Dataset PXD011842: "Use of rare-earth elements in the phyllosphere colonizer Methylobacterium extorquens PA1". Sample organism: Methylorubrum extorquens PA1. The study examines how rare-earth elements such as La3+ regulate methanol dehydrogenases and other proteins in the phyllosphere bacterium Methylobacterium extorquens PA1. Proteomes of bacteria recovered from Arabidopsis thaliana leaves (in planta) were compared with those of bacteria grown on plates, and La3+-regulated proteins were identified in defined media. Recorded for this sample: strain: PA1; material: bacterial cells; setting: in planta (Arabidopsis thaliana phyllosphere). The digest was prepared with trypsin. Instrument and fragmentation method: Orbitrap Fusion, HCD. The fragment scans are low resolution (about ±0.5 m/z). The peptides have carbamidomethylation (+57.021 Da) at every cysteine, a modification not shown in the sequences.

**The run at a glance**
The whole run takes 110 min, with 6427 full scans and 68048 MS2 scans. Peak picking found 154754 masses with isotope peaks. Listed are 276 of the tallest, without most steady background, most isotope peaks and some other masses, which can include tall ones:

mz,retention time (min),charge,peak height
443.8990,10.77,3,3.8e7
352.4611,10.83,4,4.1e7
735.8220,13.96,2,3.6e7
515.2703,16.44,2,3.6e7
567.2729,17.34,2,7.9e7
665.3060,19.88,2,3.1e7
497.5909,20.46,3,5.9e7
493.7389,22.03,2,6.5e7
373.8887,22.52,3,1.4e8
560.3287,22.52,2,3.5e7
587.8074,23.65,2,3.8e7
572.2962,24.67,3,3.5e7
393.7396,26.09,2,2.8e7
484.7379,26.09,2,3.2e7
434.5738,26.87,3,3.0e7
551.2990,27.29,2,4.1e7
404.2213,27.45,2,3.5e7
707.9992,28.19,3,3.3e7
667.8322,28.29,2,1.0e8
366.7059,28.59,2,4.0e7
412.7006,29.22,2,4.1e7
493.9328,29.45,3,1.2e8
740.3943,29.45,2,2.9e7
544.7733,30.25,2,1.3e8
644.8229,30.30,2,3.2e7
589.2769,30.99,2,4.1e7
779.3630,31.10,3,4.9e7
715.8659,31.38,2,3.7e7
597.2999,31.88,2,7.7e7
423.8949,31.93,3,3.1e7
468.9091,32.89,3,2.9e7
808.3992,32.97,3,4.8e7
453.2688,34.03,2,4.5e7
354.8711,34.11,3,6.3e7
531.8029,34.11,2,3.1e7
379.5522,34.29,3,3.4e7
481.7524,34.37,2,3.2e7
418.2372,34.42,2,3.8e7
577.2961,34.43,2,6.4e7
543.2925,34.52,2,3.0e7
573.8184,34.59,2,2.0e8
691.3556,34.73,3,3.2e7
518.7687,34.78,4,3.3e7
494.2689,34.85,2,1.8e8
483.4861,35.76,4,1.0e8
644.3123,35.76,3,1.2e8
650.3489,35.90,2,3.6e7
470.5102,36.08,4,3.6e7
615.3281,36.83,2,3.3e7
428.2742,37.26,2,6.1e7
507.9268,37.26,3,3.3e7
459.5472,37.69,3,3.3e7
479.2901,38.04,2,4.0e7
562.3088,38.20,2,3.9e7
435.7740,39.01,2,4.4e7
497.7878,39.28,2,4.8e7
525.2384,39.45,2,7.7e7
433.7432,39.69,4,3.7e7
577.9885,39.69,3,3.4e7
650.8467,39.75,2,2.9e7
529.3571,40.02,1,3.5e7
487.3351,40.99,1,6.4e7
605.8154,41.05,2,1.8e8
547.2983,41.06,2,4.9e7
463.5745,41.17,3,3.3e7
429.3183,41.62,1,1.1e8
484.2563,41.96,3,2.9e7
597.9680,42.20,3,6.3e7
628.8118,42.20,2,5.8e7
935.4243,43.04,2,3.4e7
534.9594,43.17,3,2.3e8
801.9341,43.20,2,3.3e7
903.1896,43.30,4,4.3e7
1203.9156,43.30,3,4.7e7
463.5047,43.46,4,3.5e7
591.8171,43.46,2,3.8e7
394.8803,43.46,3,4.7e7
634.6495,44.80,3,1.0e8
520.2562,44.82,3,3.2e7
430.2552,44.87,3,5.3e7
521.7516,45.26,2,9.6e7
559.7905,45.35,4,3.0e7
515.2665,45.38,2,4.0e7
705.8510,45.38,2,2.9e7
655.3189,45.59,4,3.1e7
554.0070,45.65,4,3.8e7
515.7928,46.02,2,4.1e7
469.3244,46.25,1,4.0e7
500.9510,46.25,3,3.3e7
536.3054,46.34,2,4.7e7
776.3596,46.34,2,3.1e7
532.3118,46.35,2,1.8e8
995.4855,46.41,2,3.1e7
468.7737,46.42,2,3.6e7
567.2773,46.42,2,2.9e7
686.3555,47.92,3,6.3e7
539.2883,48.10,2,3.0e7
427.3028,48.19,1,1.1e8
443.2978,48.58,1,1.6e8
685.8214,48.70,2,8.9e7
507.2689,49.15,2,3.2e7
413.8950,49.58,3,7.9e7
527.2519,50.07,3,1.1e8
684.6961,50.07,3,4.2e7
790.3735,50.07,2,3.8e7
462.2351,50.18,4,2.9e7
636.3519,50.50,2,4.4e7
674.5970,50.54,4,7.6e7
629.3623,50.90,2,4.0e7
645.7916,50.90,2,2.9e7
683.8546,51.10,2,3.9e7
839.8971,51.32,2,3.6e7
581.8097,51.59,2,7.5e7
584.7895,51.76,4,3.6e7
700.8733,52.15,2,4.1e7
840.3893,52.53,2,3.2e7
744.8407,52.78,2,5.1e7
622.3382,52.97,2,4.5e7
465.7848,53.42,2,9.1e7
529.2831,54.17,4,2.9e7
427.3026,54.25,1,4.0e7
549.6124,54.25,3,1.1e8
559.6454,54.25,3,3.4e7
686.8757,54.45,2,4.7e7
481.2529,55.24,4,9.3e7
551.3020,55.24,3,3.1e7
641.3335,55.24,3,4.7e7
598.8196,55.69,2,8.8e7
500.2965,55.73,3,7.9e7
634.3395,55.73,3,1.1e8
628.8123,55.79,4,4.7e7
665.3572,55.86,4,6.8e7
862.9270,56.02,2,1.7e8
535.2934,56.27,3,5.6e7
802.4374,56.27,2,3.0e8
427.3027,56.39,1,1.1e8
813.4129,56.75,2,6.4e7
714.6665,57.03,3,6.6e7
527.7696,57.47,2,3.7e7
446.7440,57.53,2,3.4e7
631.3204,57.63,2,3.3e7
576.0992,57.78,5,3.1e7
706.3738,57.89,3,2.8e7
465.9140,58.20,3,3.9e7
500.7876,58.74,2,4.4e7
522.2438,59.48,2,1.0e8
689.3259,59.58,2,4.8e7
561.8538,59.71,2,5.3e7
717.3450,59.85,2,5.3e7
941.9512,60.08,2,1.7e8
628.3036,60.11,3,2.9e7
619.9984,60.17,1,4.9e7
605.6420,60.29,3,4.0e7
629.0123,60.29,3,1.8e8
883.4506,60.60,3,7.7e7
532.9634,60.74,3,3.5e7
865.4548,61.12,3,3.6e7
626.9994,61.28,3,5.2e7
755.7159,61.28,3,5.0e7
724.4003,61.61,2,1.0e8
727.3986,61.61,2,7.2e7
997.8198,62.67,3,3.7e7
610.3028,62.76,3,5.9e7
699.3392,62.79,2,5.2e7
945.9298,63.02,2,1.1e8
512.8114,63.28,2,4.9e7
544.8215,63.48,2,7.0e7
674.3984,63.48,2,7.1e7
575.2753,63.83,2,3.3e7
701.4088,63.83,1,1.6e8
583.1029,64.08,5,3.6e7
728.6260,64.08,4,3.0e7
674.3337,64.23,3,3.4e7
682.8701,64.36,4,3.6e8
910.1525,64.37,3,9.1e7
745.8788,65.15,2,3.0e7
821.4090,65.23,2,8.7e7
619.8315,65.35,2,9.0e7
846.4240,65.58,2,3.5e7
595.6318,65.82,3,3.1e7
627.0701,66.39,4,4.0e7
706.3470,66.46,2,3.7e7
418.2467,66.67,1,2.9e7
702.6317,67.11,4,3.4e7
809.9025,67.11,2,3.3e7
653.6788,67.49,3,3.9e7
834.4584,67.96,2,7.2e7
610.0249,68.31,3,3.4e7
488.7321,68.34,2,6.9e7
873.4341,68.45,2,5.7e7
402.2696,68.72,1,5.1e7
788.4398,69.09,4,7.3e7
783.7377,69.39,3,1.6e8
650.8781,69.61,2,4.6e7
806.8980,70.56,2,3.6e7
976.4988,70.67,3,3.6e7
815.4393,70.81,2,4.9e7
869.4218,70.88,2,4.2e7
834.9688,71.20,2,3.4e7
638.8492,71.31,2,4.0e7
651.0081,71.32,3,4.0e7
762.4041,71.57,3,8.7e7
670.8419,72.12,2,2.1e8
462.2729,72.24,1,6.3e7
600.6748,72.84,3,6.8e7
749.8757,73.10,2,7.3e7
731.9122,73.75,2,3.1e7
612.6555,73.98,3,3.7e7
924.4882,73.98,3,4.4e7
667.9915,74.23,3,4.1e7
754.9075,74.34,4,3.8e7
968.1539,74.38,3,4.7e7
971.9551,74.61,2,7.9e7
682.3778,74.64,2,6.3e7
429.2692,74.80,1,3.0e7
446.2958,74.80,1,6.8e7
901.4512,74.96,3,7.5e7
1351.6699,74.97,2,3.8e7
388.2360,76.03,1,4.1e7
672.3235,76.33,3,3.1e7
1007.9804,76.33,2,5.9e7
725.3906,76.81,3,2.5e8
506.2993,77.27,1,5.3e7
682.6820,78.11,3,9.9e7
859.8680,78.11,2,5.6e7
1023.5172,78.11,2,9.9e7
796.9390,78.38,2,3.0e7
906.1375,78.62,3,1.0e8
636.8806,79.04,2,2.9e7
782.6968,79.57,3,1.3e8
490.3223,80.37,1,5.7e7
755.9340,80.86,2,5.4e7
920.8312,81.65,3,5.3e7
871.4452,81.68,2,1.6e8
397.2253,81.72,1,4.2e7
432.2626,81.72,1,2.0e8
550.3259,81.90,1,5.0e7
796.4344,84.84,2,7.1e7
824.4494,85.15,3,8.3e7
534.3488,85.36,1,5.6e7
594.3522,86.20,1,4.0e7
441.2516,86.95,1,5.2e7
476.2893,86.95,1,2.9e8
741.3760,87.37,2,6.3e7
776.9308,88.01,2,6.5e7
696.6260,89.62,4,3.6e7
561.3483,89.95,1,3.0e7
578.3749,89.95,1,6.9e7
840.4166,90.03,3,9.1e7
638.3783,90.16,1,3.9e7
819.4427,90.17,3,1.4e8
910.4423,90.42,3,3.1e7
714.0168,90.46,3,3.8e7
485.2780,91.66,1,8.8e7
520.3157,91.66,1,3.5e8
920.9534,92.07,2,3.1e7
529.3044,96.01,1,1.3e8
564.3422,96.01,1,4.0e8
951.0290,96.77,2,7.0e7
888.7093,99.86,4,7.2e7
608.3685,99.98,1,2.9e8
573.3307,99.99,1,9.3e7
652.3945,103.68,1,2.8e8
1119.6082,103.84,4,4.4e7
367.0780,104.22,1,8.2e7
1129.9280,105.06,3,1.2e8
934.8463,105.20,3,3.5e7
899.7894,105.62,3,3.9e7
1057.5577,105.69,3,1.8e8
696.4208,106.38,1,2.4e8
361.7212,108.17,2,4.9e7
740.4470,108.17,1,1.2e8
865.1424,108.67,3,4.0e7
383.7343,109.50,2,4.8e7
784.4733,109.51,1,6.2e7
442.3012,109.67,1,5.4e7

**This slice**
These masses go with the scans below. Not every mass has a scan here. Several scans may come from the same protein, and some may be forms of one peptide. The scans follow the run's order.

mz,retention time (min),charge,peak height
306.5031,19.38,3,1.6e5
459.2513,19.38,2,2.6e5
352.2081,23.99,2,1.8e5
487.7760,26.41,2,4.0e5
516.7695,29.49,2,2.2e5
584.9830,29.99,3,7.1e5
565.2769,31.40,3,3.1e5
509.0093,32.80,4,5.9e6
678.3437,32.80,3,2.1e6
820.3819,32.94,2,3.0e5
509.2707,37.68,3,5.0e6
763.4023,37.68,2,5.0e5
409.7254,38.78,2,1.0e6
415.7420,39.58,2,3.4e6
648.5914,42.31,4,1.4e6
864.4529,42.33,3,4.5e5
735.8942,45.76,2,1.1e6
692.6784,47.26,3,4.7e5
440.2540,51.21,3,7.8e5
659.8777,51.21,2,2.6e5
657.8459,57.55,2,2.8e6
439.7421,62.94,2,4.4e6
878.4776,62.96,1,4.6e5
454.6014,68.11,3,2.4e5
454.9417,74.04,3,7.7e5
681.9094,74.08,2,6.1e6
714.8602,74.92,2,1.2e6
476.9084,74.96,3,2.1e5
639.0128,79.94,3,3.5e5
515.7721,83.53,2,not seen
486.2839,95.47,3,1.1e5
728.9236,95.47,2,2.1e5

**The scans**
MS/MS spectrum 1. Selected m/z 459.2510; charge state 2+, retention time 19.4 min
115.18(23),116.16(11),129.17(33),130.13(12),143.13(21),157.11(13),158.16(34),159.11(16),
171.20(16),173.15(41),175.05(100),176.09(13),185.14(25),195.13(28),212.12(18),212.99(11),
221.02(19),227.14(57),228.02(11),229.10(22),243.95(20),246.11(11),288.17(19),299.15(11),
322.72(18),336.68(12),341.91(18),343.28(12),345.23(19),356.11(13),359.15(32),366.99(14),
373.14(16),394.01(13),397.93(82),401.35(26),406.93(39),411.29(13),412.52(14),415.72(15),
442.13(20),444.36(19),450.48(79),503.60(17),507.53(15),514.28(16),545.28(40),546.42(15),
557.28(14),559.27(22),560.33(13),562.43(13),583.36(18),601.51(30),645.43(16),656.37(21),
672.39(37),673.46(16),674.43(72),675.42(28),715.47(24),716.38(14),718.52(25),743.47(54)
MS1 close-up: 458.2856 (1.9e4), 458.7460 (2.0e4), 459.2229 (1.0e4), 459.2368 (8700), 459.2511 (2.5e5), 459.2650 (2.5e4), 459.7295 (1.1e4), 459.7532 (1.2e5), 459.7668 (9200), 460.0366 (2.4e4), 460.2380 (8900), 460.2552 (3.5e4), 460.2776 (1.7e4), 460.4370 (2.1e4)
Fragment annotation:
y1-H2O 157.11
y1 175.05
b2-NH3 227.14
y2-NH3 229.10
b2 243.95
y2 246.11
a3 345.23
b3-NH3 356.11
y3 359.15
b3 373.14
parent-H2O²⁺ 450.48
y4 545.28
y4+i 546.42
b4 559.27
b5 672.39
b5+i 673.46
y5 674.43
y5+i 675.42
b6 743.47
Best candidate: SREWLAR
Chance of being right: 99%

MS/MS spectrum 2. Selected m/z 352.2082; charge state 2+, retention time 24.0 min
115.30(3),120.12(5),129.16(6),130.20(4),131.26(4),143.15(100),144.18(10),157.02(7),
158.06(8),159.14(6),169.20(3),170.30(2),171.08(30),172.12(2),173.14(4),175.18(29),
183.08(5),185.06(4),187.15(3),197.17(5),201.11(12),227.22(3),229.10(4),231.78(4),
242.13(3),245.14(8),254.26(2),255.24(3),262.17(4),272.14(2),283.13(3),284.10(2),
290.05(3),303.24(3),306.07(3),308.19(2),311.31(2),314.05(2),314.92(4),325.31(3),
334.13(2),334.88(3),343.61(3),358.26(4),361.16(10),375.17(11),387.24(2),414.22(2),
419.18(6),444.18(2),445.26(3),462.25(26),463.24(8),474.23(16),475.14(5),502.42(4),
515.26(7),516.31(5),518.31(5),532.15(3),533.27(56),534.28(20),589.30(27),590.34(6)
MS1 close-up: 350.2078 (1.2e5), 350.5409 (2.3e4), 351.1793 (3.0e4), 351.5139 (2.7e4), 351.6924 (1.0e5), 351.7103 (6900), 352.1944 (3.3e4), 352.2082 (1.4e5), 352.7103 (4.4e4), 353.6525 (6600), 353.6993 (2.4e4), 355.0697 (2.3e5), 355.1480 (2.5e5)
Fragment annotation:
a2 143.15
y1-NH3 158.06
b2 171.08
y1 175.18
b3 242.13
y2-NH3 245.14
y2 262.17
y3 375.17
a5 414.22
y4-NH3 445.26
y4 462.25
y4+i 463.24
y5-H2O 515.26
y5 533.27
y5+i 534.28
Best candidate: GLASLSR
Chance of being right: 85%

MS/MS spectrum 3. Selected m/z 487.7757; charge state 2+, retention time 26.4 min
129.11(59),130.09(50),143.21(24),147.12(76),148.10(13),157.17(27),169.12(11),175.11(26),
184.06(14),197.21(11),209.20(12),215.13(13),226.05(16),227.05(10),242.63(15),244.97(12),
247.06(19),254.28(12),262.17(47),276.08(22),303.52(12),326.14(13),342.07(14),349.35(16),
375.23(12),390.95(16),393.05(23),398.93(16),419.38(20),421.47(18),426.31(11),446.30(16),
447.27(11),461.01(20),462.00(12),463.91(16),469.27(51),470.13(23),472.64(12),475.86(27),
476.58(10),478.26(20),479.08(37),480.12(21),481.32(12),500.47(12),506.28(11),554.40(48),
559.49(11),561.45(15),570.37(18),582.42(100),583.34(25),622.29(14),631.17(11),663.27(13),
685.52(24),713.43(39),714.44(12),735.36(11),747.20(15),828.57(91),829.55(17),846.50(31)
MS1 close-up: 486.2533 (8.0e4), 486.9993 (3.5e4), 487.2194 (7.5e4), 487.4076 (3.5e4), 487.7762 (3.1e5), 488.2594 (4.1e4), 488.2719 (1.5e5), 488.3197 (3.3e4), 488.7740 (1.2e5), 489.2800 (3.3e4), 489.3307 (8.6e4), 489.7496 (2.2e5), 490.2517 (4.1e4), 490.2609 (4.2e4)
Fragment annotation:
a1 129.11
y1 147.12
y2 262.17
y3-H2O 375.23
y3 393.05
b5 469.27
parent-H2O²⁺ 479.08
y4 506.28
b6 582.42
b6+i 583.34
b7 713.43
b7+i 714.44
b8 828.57
b8+i 829.55
Best candidate: RAALGLMDK
Chance of being right: 99%

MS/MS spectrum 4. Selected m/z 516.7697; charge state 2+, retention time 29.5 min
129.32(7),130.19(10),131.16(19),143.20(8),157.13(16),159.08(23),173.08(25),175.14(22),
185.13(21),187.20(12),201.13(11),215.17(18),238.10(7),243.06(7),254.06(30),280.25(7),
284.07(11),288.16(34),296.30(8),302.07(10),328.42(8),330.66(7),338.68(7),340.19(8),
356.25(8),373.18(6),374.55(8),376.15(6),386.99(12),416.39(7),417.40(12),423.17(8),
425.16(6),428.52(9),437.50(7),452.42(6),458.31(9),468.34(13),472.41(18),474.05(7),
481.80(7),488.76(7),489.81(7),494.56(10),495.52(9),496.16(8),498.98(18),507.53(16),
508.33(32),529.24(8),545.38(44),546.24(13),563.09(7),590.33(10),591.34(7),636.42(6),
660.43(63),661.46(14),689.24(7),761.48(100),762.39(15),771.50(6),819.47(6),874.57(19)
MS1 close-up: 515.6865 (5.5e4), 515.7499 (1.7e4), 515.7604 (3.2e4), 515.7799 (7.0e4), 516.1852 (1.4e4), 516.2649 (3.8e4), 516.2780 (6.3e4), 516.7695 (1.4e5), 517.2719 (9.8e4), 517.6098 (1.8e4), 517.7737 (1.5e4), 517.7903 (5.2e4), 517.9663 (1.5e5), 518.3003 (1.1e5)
Fragment annotation:
a2 131.16
y1-H2O 157.13
b2 159.08
y1 175.14
y2 288.16
y3 417.40
y4 545.38
y4+i 546.24
y5 660.43
y5+i 661.46
y6 761.48
y6+i 762.39
y7 874.57
Best candidate: ASLTDQEIR
Chance of being right: 99%

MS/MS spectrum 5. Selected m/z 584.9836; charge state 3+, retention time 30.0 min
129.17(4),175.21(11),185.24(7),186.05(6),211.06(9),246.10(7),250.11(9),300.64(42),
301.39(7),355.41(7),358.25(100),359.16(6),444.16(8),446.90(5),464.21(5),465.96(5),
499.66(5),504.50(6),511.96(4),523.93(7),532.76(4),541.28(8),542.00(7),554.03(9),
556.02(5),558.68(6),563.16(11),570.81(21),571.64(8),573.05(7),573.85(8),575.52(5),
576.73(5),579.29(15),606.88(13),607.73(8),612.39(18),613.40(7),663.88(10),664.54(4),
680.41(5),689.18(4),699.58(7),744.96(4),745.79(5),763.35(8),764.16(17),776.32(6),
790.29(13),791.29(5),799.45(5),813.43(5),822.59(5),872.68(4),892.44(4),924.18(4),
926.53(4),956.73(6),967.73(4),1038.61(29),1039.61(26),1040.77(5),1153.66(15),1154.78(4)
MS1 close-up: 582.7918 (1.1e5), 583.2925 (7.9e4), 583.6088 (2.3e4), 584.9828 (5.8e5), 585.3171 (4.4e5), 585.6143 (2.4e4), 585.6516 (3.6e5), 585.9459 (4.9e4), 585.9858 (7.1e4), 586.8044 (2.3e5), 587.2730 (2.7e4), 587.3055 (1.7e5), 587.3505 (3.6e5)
Fragment annotation:
y1 175.21
b2-NH3 211.06
y2 246.10
y5²⁺ 300.64
b7²⁺ 355.41
y6²⁺ 358.25
y4 444.16
b5 541.28
parent-H2O³⁺ 579.29
y11²⁺ 606.88
b6 612.39
b6+i 613.40
y14²⁺ 763.35
b15²⁺ 790.29
y7-NH3 813.43
b8 822.59
b10 1038.61
b11 1153.66
b11+i 1154.78
Best candidate: AREALAPLTDDRPTAR
Chance of being right: 99%

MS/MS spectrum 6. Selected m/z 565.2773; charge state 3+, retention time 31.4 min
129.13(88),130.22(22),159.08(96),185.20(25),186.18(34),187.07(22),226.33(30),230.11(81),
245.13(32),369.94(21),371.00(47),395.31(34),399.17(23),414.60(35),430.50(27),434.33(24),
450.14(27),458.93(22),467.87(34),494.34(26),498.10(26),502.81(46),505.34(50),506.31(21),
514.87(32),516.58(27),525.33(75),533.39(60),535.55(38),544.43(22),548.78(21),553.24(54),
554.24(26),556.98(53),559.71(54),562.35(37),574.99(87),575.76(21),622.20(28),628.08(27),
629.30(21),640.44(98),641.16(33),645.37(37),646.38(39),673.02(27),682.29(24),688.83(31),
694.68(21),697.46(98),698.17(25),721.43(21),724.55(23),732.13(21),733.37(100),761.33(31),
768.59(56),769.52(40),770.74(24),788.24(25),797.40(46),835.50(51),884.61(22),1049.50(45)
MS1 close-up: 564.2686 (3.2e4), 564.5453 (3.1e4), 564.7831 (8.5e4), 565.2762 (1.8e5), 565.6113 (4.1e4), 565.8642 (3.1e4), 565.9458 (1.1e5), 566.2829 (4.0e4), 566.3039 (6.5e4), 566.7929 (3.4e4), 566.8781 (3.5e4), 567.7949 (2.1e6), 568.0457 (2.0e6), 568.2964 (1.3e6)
Fragment annotation:
b2 159.08
b3 230.11
b9²⁺ 430.50
y4 434.33
y9-H2O²⁺ 458.93
y9²⁺ 467.87
y5 505.34
y5+i 506.31
y10²⁺ 525.33
y11²⁺ 574.99
y12²⁺ 640.44
b7 645.37
y13²⁺ 697.46
y15²⁺ 768.59
y8 835.50
y10 1049.50
Best candidate: TGAANMVDVSDKAATSR
Chance of being right: 99%

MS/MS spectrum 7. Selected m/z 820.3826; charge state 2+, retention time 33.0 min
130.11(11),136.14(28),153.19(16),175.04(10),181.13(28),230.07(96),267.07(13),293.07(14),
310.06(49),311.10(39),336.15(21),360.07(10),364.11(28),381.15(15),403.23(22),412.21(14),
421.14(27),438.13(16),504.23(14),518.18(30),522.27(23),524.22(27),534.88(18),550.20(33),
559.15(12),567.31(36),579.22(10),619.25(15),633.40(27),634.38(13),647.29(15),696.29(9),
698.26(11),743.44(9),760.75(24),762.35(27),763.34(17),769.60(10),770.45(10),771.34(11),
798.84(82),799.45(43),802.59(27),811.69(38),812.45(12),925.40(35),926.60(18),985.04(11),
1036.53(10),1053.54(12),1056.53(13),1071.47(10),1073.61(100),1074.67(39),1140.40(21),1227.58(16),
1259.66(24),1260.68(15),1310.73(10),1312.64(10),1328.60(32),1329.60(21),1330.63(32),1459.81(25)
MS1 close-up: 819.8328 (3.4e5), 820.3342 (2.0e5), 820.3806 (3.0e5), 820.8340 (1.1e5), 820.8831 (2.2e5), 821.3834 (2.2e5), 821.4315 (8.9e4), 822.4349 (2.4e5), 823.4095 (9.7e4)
Fragment annotation:
y1-NH3 130.11
a1 153.19
b1 181.13
b2 310.06
b3 381.15
b4 438.13
b5 567.31
y7-NH3 743.44
parent-H2O²⁺ 811.69
y10-NH3 1056.53
y10 1073.61
y10+i 1074.67
y12 1259.66
y12+i 1260.68
y13-H2O 1312.64
y13 1330.63
y14 1459.81
Best candidate: [Carbamyl]-HEAGEPDTATEQALK
Chance of being right: 40%

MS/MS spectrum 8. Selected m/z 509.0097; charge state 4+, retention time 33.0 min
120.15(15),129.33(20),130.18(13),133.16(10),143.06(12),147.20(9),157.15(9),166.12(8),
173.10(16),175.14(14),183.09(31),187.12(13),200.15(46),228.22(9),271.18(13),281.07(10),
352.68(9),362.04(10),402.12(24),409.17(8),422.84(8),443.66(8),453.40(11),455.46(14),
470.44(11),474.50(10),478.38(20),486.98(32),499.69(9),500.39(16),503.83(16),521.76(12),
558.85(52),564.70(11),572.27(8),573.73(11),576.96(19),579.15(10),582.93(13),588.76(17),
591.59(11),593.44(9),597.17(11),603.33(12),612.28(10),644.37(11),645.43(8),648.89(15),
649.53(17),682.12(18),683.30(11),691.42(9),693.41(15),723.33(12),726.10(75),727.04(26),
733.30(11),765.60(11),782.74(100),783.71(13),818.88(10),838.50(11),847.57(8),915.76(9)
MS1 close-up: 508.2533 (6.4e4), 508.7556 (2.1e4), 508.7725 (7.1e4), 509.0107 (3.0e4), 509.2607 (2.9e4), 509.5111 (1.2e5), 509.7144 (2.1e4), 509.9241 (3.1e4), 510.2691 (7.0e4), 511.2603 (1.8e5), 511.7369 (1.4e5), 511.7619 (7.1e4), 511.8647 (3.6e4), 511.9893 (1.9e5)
Fragment annotation:
immonium F 120.15
y1-H2O 157.15
y1 175.14
b2-NH3 183.09
b2 200.15
b3 271.18
b5 470.44
b10²⁺ 499.69
y15-H2O³⁺ 558.85
y5 649.53
y13²⁺ 726.10
y14²⁺ 782.74
Best candidate: AQAAQISGDRDAAEQAFKR
Chance of being right: 99%

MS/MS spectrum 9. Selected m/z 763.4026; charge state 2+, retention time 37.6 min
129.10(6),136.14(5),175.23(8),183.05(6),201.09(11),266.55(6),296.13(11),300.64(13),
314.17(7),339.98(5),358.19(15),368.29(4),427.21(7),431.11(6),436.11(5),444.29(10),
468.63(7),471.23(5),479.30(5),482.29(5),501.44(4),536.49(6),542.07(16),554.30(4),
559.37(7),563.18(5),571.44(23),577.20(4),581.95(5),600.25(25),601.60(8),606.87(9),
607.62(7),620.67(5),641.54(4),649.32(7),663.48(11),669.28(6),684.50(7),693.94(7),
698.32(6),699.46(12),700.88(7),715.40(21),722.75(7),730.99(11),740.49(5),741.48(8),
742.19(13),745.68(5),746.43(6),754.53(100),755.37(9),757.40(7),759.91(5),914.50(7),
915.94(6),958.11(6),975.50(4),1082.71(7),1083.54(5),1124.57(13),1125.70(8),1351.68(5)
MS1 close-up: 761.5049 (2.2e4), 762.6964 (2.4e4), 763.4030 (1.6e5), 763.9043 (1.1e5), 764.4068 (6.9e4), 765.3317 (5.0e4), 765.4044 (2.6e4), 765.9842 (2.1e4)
Against scan 5, this peptide measures about 227.14 Da lighter. The peaks in common include scan 5's y1, y4 and y11²⁺. Shifted by that mass: that scan's b5 to 314.17 (b3 here).
Fragment annotation:
y1 175.23
b2-H2O 183.05
b2 201.09
b3-H2O 296.13
b3 314.17
y4-NH3 427.21
y4 444.29
b5 482.29
b10²⁺ 542.07
y10²⁺ 571.44
y5 600.25
y11²⁺ 606.87
y12²⁺ 663.48
y6-NH3 698.32
y6 715.40
parent-H2O²⁺ 754.53
y8-NH3 914.50
y10-NH3 1124.57
y10-NH3+i 1125.70
b13 1351.68
Best candidate: EALAPLTDDRPTAR
Chance of being right: 99%

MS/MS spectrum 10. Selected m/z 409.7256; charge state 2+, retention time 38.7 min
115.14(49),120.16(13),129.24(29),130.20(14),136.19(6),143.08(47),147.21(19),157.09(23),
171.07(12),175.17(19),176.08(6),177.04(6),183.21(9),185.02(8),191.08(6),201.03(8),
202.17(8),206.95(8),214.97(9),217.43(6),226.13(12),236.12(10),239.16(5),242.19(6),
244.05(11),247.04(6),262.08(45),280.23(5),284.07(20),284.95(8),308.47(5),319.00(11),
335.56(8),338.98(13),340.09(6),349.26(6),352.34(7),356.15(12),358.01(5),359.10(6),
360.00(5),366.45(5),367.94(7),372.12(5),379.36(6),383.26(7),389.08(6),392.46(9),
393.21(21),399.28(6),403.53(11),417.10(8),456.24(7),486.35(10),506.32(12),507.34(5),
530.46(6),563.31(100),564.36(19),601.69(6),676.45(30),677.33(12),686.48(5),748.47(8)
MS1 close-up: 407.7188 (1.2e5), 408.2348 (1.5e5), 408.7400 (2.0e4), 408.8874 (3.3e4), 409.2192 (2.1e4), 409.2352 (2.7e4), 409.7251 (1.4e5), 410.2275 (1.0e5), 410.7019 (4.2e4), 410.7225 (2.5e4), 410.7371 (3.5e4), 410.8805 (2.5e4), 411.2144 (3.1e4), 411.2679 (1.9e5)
Relative to scan 3, the neutral mass is about 156.10 Da lighter. The peaks in common include that scan's y1, y2, y3 and y4.
Fragment annotation:
a2 115.14
b2 143.08
y1 147.21
y2 262.08
y6²⁺ 338.98
y3 393.21
y4 506.32
y4+i 507.34
y5 563.31
y5+i 564.36
y6 676.45
y6+i 677.33
Best candidate: AALGLMDK
Chance of being right: 99%

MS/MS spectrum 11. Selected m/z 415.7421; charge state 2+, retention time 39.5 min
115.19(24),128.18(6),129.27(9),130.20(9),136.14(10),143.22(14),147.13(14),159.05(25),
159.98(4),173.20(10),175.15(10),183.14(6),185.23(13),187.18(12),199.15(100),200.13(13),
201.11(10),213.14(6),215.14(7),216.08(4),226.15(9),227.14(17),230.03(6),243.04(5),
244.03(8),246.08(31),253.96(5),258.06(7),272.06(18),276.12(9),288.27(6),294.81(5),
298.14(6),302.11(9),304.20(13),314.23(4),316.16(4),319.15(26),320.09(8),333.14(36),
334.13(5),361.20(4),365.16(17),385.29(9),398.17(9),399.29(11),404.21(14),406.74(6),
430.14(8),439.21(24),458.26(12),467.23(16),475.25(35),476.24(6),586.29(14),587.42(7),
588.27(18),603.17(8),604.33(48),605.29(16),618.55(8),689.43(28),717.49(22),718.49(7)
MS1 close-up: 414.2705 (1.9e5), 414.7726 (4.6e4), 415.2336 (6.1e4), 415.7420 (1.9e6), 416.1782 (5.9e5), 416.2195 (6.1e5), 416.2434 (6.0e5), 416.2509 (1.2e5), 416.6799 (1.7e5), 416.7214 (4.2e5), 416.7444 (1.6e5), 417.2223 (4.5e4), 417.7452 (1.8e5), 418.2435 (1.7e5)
Fragment annotation:
y1 147.13
immonium W 159.05
a2 199.15
b2 227.14
y2-NH3 316.16
y2 333.14
a4 399.29
y3 404.21
parent-H2O²⁺ 406.74
y4-NH3 458.26
y4 475.25
y4+i 476.24
y5-H2O 586.29
y5 604.33
y5+i 605.29
y6 717.49
y6+i 718.49
Best candidate: IIEAAWK
Chance of being right: 99%

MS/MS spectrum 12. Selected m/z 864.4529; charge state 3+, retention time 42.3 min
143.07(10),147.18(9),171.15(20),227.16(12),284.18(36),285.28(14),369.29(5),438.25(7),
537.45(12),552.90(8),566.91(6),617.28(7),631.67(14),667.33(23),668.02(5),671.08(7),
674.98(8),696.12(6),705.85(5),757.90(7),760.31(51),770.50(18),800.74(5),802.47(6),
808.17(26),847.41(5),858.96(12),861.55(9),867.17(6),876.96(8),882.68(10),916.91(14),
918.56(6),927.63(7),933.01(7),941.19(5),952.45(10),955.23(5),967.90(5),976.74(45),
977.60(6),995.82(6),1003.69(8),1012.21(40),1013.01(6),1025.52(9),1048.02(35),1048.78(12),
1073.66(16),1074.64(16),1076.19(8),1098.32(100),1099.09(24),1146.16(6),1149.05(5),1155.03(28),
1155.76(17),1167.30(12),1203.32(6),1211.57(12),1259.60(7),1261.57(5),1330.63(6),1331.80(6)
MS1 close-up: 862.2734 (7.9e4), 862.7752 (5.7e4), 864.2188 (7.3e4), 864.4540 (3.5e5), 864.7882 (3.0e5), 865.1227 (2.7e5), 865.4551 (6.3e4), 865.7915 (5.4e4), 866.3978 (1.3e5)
Fragment annotation:
a2 143.07
y1 147.18
b2 171.15
b3 284.18
a4 369.29
y10²⁺ 537.45
b11²⁺ 566.91
b12²⁺ 631.67
b13²⁺ 667.33
y7 760.31
y22³⁺ 770.50
y23³⁺ or b16²⁺ 808.17
y8 861.55
y16²⁺ 876.96
b18²⁺ 916.91
y17²⁺ 941.19
b19²⁺ 952.45
y18²⁺ or y9 976.74
b10 995.82
y19²⁺ 1012.21
y10 1073.66
y21²⁺ 1098.32
y22²⁺ 1155.03
y23²⁺ 1211.57
y12 1259.60
b12 1261.57
y13 1330.63
y13+i 1331.80
Best candidate: AVLLTAAAQRHEAGEPDTATEQALK
Chance of being right: 99%

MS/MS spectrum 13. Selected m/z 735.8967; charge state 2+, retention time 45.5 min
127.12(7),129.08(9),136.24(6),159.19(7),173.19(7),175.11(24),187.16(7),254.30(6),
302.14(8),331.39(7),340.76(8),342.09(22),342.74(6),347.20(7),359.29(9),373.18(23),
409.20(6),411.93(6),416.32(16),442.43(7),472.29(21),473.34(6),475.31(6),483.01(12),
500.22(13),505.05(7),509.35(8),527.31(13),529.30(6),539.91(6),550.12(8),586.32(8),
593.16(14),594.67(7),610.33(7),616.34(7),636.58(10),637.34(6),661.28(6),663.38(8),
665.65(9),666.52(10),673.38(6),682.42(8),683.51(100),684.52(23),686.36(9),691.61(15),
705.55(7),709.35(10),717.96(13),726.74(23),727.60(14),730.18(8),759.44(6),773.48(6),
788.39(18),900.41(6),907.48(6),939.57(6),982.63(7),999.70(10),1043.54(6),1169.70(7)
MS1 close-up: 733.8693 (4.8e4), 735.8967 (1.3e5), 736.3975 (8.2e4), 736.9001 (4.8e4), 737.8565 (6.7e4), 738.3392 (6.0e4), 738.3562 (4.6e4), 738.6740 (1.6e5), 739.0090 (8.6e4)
Fragment annotation:
y1 175.11
b3 302.14
y2 331.39
b4 373.18
b5 472.29
y4 473.34
y10²⁺ 500.22
b6 529.30
y11²⁺ 550.12
y5 586.32
b7 616.34
y6-NH3 666.52
b8 673.38
y6 683.51
y6+i 684.52
parent-H2O²⁺ 726.74
b9 788.39
y10 999.70
y12 1169.70
Best candidate: GMIAVGSGDPLAARR
Chance of being right: 99%

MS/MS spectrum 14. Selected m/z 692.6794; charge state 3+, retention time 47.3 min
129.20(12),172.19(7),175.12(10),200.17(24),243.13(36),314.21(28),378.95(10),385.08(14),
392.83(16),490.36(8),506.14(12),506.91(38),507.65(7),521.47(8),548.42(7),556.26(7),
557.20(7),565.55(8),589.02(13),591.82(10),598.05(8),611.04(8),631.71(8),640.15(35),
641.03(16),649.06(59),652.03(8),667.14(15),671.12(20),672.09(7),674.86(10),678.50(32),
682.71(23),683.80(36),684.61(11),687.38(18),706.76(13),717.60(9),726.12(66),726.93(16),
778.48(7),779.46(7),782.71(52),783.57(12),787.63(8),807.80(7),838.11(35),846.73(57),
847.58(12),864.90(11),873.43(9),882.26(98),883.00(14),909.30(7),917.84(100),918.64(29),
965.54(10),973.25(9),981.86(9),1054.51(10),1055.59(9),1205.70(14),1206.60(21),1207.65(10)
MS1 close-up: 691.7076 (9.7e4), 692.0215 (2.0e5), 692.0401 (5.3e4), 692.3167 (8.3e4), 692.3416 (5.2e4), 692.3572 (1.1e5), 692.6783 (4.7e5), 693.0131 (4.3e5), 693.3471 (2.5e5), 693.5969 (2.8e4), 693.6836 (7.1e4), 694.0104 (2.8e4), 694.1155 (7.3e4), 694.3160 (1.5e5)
Against scan 8, the neutral mass is about 43.01 Da heavier. Recurring here: that scan's y1, y13²⁺ and y14²⁺. Shifted by that mass: scan 8's b2 to 243.13, b3 to 314.21.
Fragment annotation:
y1 175.12
b2 243.13
b3 314.21
b4 385.08
y4 or b10²⁺ 521.47
y12²⁺ 682.71
y13²⁺ 726.12
y14²⁺ 782.71
y15²⁺ 846.73
y16²⁺ 882.26
y17²⁺ 917.84
y18²⁺ 981.86
Best candidate: [Carbamyl]-AQAAQISGDRDAAEQAFKR
Chance of being right: 85%

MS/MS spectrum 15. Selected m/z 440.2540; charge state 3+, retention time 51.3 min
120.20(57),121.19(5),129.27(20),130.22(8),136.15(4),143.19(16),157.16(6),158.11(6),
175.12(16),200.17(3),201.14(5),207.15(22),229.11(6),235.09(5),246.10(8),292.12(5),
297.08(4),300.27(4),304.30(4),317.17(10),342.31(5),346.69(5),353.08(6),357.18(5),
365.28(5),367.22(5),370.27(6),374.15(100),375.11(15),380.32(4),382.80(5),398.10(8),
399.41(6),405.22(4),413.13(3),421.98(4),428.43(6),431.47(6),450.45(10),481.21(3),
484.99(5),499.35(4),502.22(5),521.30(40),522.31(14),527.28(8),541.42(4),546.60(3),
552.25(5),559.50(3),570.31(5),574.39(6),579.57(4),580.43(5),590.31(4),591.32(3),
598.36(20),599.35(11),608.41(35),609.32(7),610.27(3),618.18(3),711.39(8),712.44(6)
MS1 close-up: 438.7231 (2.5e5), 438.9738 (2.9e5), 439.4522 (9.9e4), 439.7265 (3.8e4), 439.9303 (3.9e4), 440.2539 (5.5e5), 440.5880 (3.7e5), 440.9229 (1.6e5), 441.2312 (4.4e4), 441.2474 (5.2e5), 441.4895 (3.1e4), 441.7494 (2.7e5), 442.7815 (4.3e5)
Fragment annotation:
immonium F 120.20
a2 143.19
y1 175.12
y2-NH3 229.11
y2 246.10
y3 317.17
y4-NH3 357.18
y4 374.15
y4+i 375.11
y5 521.30
y5+i 522.31
b5 527.28
b6 598.36
y6 608.41
y6+i 609.32
b7 711.39
Best candidate: GLKVEALSFGAAR
Chance of being right: 99%

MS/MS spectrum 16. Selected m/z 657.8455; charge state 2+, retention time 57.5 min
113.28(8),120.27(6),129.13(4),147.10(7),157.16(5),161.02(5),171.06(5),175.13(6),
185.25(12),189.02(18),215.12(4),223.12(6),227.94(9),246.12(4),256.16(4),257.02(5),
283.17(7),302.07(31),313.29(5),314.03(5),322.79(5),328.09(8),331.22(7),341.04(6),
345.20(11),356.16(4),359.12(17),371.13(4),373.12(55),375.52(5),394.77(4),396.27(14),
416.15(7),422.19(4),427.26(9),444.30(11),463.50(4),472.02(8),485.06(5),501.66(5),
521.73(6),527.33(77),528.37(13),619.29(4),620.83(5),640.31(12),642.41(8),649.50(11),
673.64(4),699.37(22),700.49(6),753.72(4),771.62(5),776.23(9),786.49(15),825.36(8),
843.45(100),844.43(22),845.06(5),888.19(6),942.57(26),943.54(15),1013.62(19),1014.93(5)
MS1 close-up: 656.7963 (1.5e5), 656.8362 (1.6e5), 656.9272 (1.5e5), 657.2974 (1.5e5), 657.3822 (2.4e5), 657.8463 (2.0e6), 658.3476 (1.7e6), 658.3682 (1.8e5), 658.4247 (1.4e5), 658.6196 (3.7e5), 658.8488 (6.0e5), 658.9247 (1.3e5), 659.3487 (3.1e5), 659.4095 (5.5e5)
Against scan 13, this peptide measures about 156.10 Da lighter. The peaks in common include that scan's b3, b4 and y1. Moved by the same mass, divided by the ion's charge: scan 13's y6 to 527.33 (y5 here), y10 to 843.45 (y9 here), y10²⁺ to 422.19 (y9²⁺ here), y12 to 1013.62 (y11 here).
Fragment annotation:
y1-H2O 157.16
a2 161.02
b2-H2O 171.06
y1 175.13
b2 189.02
y2 246.12
b3 302.07
a4 345.20
b4 373.12
y9²⁺ 422.19
a5 444.30
y5 527.33
y5+i 528.37
y6 642.41
y7 699.37
y7+i 700.49
y8 786.49
y9-H2O 825.36
y9 843.45
y9+i 844.43
y10 942.57
y10+i 943.54
y11 1013.62
Best candidate: GMIAVGSGDPLAAR
Chance of being right: 99%

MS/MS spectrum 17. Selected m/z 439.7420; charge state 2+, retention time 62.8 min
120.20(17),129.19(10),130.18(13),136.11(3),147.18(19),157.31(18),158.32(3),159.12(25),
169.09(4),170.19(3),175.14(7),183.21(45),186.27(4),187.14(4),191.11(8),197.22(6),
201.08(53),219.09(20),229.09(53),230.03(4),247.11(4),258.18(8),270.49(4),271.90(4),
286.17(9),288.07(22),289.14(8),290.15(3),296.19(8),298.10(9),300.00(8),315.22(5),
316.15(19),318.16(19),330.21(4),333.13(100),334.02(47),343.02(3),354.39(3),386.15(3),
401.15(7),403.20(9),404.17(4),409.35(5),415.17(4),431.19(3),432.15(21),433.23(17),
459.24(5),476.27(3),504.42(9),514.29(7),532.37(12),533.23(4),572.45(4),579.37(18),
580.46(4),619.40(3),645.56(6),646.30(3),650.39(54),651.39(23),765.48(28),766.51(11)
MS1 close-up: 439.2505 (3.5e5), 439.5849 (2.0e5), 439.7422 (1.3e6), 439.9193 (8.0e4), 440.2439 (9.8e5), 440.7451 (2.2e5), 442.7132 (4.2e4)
Fragment annotation:
immonium F 120.20
y1-H2O 129.19
y1-NH3 130.18
y1 147.18
immonium W 159.12
a2 201.08
b2 229.09
b3 300.00
y2-H2O 315.22
y2-NH3 316.15
y2 333.13
y3-NH3 415.17
y3 432.15
y4 579.37
y4+i 580.46
y5 650.39
y5+i 651.39
y6 765.48
y6+i 766.51
Best candidate: LDAFVWK
Chance of being right: 99%

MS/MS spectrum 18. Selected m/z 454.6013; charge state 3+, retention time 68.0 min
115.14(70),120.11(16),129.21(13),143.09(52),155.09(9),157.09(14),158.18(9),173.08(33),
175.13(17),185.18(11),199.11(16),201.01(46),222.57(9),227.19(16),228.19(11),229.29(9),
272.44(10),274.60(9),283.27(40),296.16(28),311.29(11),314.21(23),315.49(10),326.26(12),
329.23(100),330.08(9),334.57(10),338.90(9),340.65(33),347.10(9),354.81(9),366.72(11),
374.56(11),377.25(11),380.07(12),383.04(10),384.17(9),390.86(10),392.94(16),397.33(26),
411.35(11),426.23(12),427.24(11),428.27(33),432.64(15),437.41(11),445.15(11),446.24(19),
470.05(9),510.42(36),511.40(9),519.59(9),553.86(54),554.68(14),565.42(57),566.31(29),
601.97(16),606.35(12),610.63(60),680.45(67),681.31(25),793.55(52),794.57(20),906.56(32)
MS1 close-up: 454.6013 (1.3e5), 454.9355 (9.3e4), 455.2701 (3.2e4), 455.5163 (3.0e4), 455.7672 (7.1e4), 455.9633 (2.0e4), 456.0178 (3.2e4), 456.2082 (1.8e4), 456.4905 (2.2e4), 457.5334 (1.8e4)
Fragment annotation:
a2 115.14
b2 143.09
y1 175.13
y5²⁺ 283.27
y3 329.23
y6²⁺ or y9³⁺ 340.65
y7²⁺ 397.33
y4 428.27
y9²⁺ 510.42
y10²⁺ 553.86
y5 565.42
y11²⁺ 610.63
y6 680.45
y6+i 681.31
y7 793.55
y7+i 794.57
y8 906.56
Best candidate: AALSLLLDHVPGR
Chance of being right: 99%

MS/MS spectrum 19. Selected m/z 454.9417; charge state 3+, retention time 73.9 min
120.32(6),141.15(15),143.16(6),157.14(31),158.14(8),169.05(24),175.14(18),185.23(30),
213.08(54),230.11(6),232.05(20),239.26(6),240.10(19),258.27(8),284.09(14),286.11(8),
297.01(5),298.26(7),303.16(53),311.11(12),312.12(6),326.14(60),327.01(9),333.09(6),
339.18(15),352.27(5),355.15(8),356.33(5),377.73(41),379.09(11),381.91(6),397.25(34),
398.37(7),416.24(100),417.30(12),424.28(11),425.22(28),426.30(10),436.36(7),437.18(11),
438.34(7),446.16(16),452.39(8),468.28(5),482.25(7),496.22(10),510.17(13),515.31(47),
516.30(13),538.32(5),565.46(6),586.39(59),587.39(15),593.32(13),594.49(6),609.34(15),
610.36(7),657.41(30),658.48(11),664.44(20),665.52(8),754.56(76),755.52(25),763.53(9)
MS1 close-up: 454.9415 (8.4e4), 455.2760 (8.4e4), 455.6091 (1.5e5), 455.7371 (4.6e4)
Fragment annotation:
a2 or y1-H2O 157.14
y1 175.14
b2 185.23
y2 232.05
y5²⁺ 258.27
y3-NH3 286.11
y3 303.16
y8²⁺ 377.73
b4 397.25
b4+i 398.37
y4 416.24
y4+i 417.30
b9²⁺ 425.22
a5 482.25
b5 510.17
y5 515.31
y5+i 516.30
y6 586.39
y6+i 587.39
b6 609.34
b6+i 610.36
y7 657.41
y7+i 658.48
y8 754.56
y8+i 755.52
Best candidate: LAPDLVPAAVIAGR
Chance of being right: 99%

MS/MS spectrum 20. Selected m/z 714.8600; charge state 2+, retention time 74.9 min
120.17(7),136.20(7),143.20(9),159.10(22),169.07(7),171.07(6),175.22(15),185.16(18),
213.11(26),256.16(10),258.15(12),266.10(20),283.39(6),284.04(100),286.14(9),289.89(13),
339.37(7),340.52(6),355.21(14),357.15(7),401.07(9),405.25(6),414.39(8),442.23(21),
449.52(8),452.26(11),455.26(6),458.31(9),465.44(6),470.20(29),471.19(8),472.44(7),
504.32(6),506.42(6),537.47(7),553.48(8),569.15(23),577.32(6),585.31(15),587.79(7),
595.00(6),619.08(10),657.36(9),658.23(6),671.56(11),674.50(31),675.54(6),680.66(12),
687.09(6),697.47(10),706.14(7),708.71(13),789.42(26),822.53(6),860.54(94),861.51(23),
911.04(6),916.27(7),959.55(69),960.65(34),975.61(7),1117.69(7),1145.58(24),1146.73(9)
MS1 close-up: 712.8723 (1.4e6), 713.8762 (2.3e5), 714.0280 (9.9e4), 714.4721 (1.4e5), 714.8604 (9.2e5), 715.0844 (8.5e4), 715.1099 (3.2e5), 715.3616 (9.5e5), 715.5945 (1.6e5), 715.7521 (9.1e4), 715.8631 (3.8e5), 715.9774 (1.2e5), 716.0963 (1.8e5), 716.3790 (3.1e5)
Fragment annotation:
immonium W 159.10
y1 175.22
a2 185.16
b2 213.11
a3 256.16
b3-H2O 266.10
b3 284.04
y2-H2O 286.14
a4 442.23
b4-H2O 452.26
b4 470.20
b4+i 471.19
y4 504.32
b5 569.15
y12²⁺ or y6-NH3 657.36
y6 674.50
y6+i 675.54
y7 789.42
y8 860.54
y8+i 861.51
y9 959.55
y9+i 960.65
y10 1145.58
y10+i 1146.73
Best candidate: DPAWVADGIISER
Chance of being right: 99%

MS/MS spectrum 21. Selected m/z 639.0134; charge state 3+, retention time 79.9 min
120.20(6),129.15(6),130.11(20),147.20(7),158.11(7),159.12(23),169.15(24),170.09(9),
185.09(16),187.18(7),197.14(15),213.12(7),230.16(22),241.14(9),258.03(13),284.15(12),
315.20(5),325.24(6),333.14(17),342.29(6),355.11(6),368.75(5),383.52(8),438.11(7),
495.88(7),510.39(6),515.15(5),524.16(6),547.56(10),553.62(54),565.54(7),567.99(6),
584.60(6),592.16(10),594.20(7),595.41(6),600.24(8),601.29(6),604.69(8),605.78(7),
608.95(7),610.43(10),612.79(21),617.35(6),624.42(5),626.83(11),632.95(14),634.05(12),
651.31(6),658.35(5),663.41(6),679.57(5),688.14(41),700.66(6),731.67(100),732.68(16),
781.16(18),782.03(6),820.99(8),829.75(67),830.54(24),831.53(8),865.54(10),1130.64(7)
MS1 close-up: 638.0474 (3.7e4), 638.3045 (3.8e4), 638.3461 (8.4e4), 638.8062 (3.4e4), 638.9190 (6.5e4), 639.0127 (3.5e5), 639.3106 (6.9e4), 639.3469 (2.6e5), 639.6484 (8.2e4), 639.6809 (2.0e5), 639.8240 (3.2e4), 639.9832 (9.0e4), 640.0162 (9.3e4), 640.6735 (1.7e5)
Fragment annotation:
immonium F 120.20
y1-H2O 129.15
y1-NH3 130.11
y1 147.20
immonium W 159.12
a2 230.16
b2 258.03
y2-H2O 315.20
y2 333.14
b3 355.11
y15³⁺ 553.62
a6 610.43
y12²⁺ 688.14
y13²⁺ 731.67
y14²⁺ 781.16
y15²⁺ 829.75
Best candidate: WAPVSPVSGRLDAFVWK
Chance of being right: 99%

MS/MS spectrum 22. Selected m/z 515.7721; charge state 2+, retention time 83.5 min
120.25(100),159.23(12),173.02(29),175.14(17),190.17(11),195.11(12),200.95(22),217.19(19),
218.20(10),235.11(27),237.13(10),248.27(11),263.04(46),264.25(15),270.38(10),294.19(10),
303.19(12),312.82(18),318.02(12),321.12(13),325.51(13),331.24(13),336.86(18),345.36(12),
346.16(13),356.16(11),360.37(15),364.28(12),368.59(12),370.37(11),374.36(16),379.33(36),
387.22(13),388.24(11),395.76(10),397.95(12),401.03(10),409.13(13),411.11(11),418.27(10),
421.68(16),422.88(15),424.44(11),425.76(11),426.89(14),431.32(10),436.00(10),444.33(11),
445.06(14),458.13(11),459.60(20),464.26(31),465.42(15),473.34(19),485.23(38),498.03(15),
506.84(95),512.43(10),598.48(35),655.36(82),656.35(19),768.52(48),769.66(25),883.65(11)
Fragment annotation:
y1 175.14
a2 235.11
b2 263.04
y2-NH3 321.12
y3 485.23
parent-H2O²⁺ 506.84
y4 598.48
y5 655.36
y5+i 656.35
y6 768.52
y6+i 769.66
y7 883.65
Best candidate: FDLGLFYR
Chance of being right: 99%

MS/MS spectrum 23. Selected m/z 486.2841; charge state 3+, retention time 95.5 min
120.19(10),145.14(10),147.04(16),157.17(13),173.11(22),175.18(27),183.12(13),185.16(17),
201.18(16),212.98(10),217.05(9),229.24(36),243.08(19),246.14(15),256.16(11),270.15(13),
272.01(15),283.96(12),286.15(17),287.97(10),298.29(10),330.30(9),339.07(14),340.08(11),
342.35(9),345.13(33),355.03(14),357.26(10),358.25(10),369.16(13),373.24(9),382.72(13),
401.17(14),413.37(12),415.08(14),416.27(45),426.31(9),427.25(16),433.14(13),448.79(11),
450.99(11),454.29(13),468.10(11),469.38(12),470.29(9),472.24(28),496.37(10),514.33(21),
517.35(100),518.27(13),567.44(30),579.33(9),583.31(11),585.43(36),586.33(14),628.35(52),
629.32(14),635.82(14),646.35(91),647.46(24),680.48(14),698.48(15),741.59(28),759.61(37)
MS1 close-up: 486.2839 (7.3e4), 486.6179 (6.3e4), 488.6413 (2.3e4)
Fragment annotation:
y1-H2O 157.17
y1 175.18
a2 201.18
b2 229.24
y2 246.14
b3 330.30
y3 345.13
b4 401.17
y4 416.27
y9²⁺ 472.24
b5 514.33
y5 517.35
y5+i 518.27
b6-H2O 567.44
b6 585.43
b6+i 586.33
y6-H2O 628.35
y6 646.35
y6+i 647.46
b7-H2O 680.48
b7 698.48
y7 759.61
Best candidate: LDTALALLETAVAR
Chance of being right: 99%

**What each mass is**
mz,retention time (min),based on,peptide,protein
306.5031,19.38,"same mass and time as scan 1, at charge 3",SREWLAR,HemY domain protein (B7KZD8)
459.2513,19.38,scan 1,SREWLAR,HemY domain protein (B7KZD8)
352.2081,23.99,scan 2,GLASLSR,HemY domain protein (B7KZD8)
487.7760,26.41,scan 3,RAALGLMDK,HemY domain protein (B7KZD8)
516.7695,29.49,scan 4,ASLTDQEIR,"Oxidoreductase, 2Fe-2S subunit (A0A2N9AMH8)"
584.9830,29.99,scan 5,AREALAPLTDDRPTAR,HemY domain protein (B7KZD8)
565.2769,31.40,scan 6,TGAANMVDVSDKAATSR,moaC
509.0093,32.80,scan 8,AQAAQISGDRDAAEQAFKR,HemY domain protein (B7KZD8)
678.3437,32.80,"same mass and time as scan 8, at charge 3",AQAAQISGDRDAAEQAFKR,HemY domain protein (B7KZD8)
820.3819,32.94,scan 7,[Carbamyl]-HEAGEPDTATEQALK (only a guess),"HemY domain protein (B7KZD8), if the peptide is right"
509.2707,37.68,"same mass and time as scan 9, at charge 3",EALAPLTDDRPTAR,HemY domain protein (B7KZD8)
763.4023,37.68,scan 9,EALAPLTDDRPTAR,HemY domain protein (B7KZD8)
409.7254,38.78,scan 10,AALGLMDK,HemY domain protein (B7KZD8)
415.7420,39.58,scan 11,IIEAAWK,HemY domain protein (B7KZD8)
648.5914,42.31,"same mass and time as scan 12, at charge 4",AVLLTAAAQRHEAGEPDTATEQALK,HemY domain protein (B7KZD8)
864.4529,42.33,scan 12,AVLLTAAAQRHEAGEPDTATEQALK,HemY domain protein (B7KZD8)
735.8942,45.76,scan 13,GMIAVGSGDPLAARR,HemY domain protein (B7KZD8)
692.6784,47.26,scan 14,[Carbamyl]-AQAAQISGDRDAAEQAFKR,HemY domain protein (B7KZD8)
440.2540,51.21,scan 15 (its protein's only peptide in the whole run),GLKVEALSFGAAR,Uncharacterized protein (A0A1S1P246) (rests on one peptide)
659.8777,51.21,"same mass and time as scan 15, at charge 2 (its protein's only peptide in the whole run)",GLKVEALSFGAAR,Uncharacterized protein (A0A1S1P246) (rests on one peptide)
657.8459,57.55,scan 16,GMIAVGSGDPLAAR,HemY domain protein (B7KZD8)
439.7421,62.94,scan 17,LDAFVWK,HemY domain protein (B7KZD8)
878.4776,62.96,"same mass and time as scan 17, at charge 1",LDAFVWK,HemY domain protein (B7KZD8)
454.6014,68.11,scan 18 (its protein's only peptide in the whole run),AALSLLLDHVPGR,protein-tyrosine-phosphatase (A0AAX3WDK0) (rests on one peptide)
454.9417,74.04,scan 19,LAPDLVPAAVIAGR,HemY domain protein (B7KZD8)
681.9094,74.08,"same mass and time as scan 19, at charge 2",LAPDLVPAAVIAGR,HemY domain protein (B7KZD8)
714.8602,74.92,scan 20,DPAWVADGIISER,HemY domain protein (B7KZD8)
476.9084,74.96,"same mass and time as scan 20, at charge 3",DPAWVADGIISER,HemY domain protein (B7KZD8)
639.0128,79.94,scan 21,WAPVSPVSGRLDAFVWK,HemY domain protein (B7KZD8)
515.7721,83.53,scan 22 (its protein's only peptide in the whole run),FDLGLFYR,TonB-dependent receptor (A0A1S1PAH6) (rests on one peptide)
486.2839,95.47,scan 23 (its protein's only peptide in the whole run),LDTALALLETAVAR,DUF4164 domain-containing protein (A0A2N9ARW4) (rests on one peptide)
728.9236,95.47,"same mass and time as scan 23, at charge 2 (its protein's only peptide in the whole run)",LDTALALLETAVAR,DUF4164 domain-containing protein (A0A2N9ARW4) (rests on one peptide)

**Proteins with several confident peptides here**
- Scans 1, 2, 3, 5, 8, 9, 10, 11, 12, 13, 14, 16, 17, 19, 20 and 21: 15 peptides of HemY domain protein (Mchl_0749, B7KZD8, Methylorubrum extorquens). These scans cover residues 84-105, 125-143, 212-220, 228-252, 256-269, 283-289, 346-361, 381-387 and 394-423 of its 511 residues. Scan 7 may belong here too.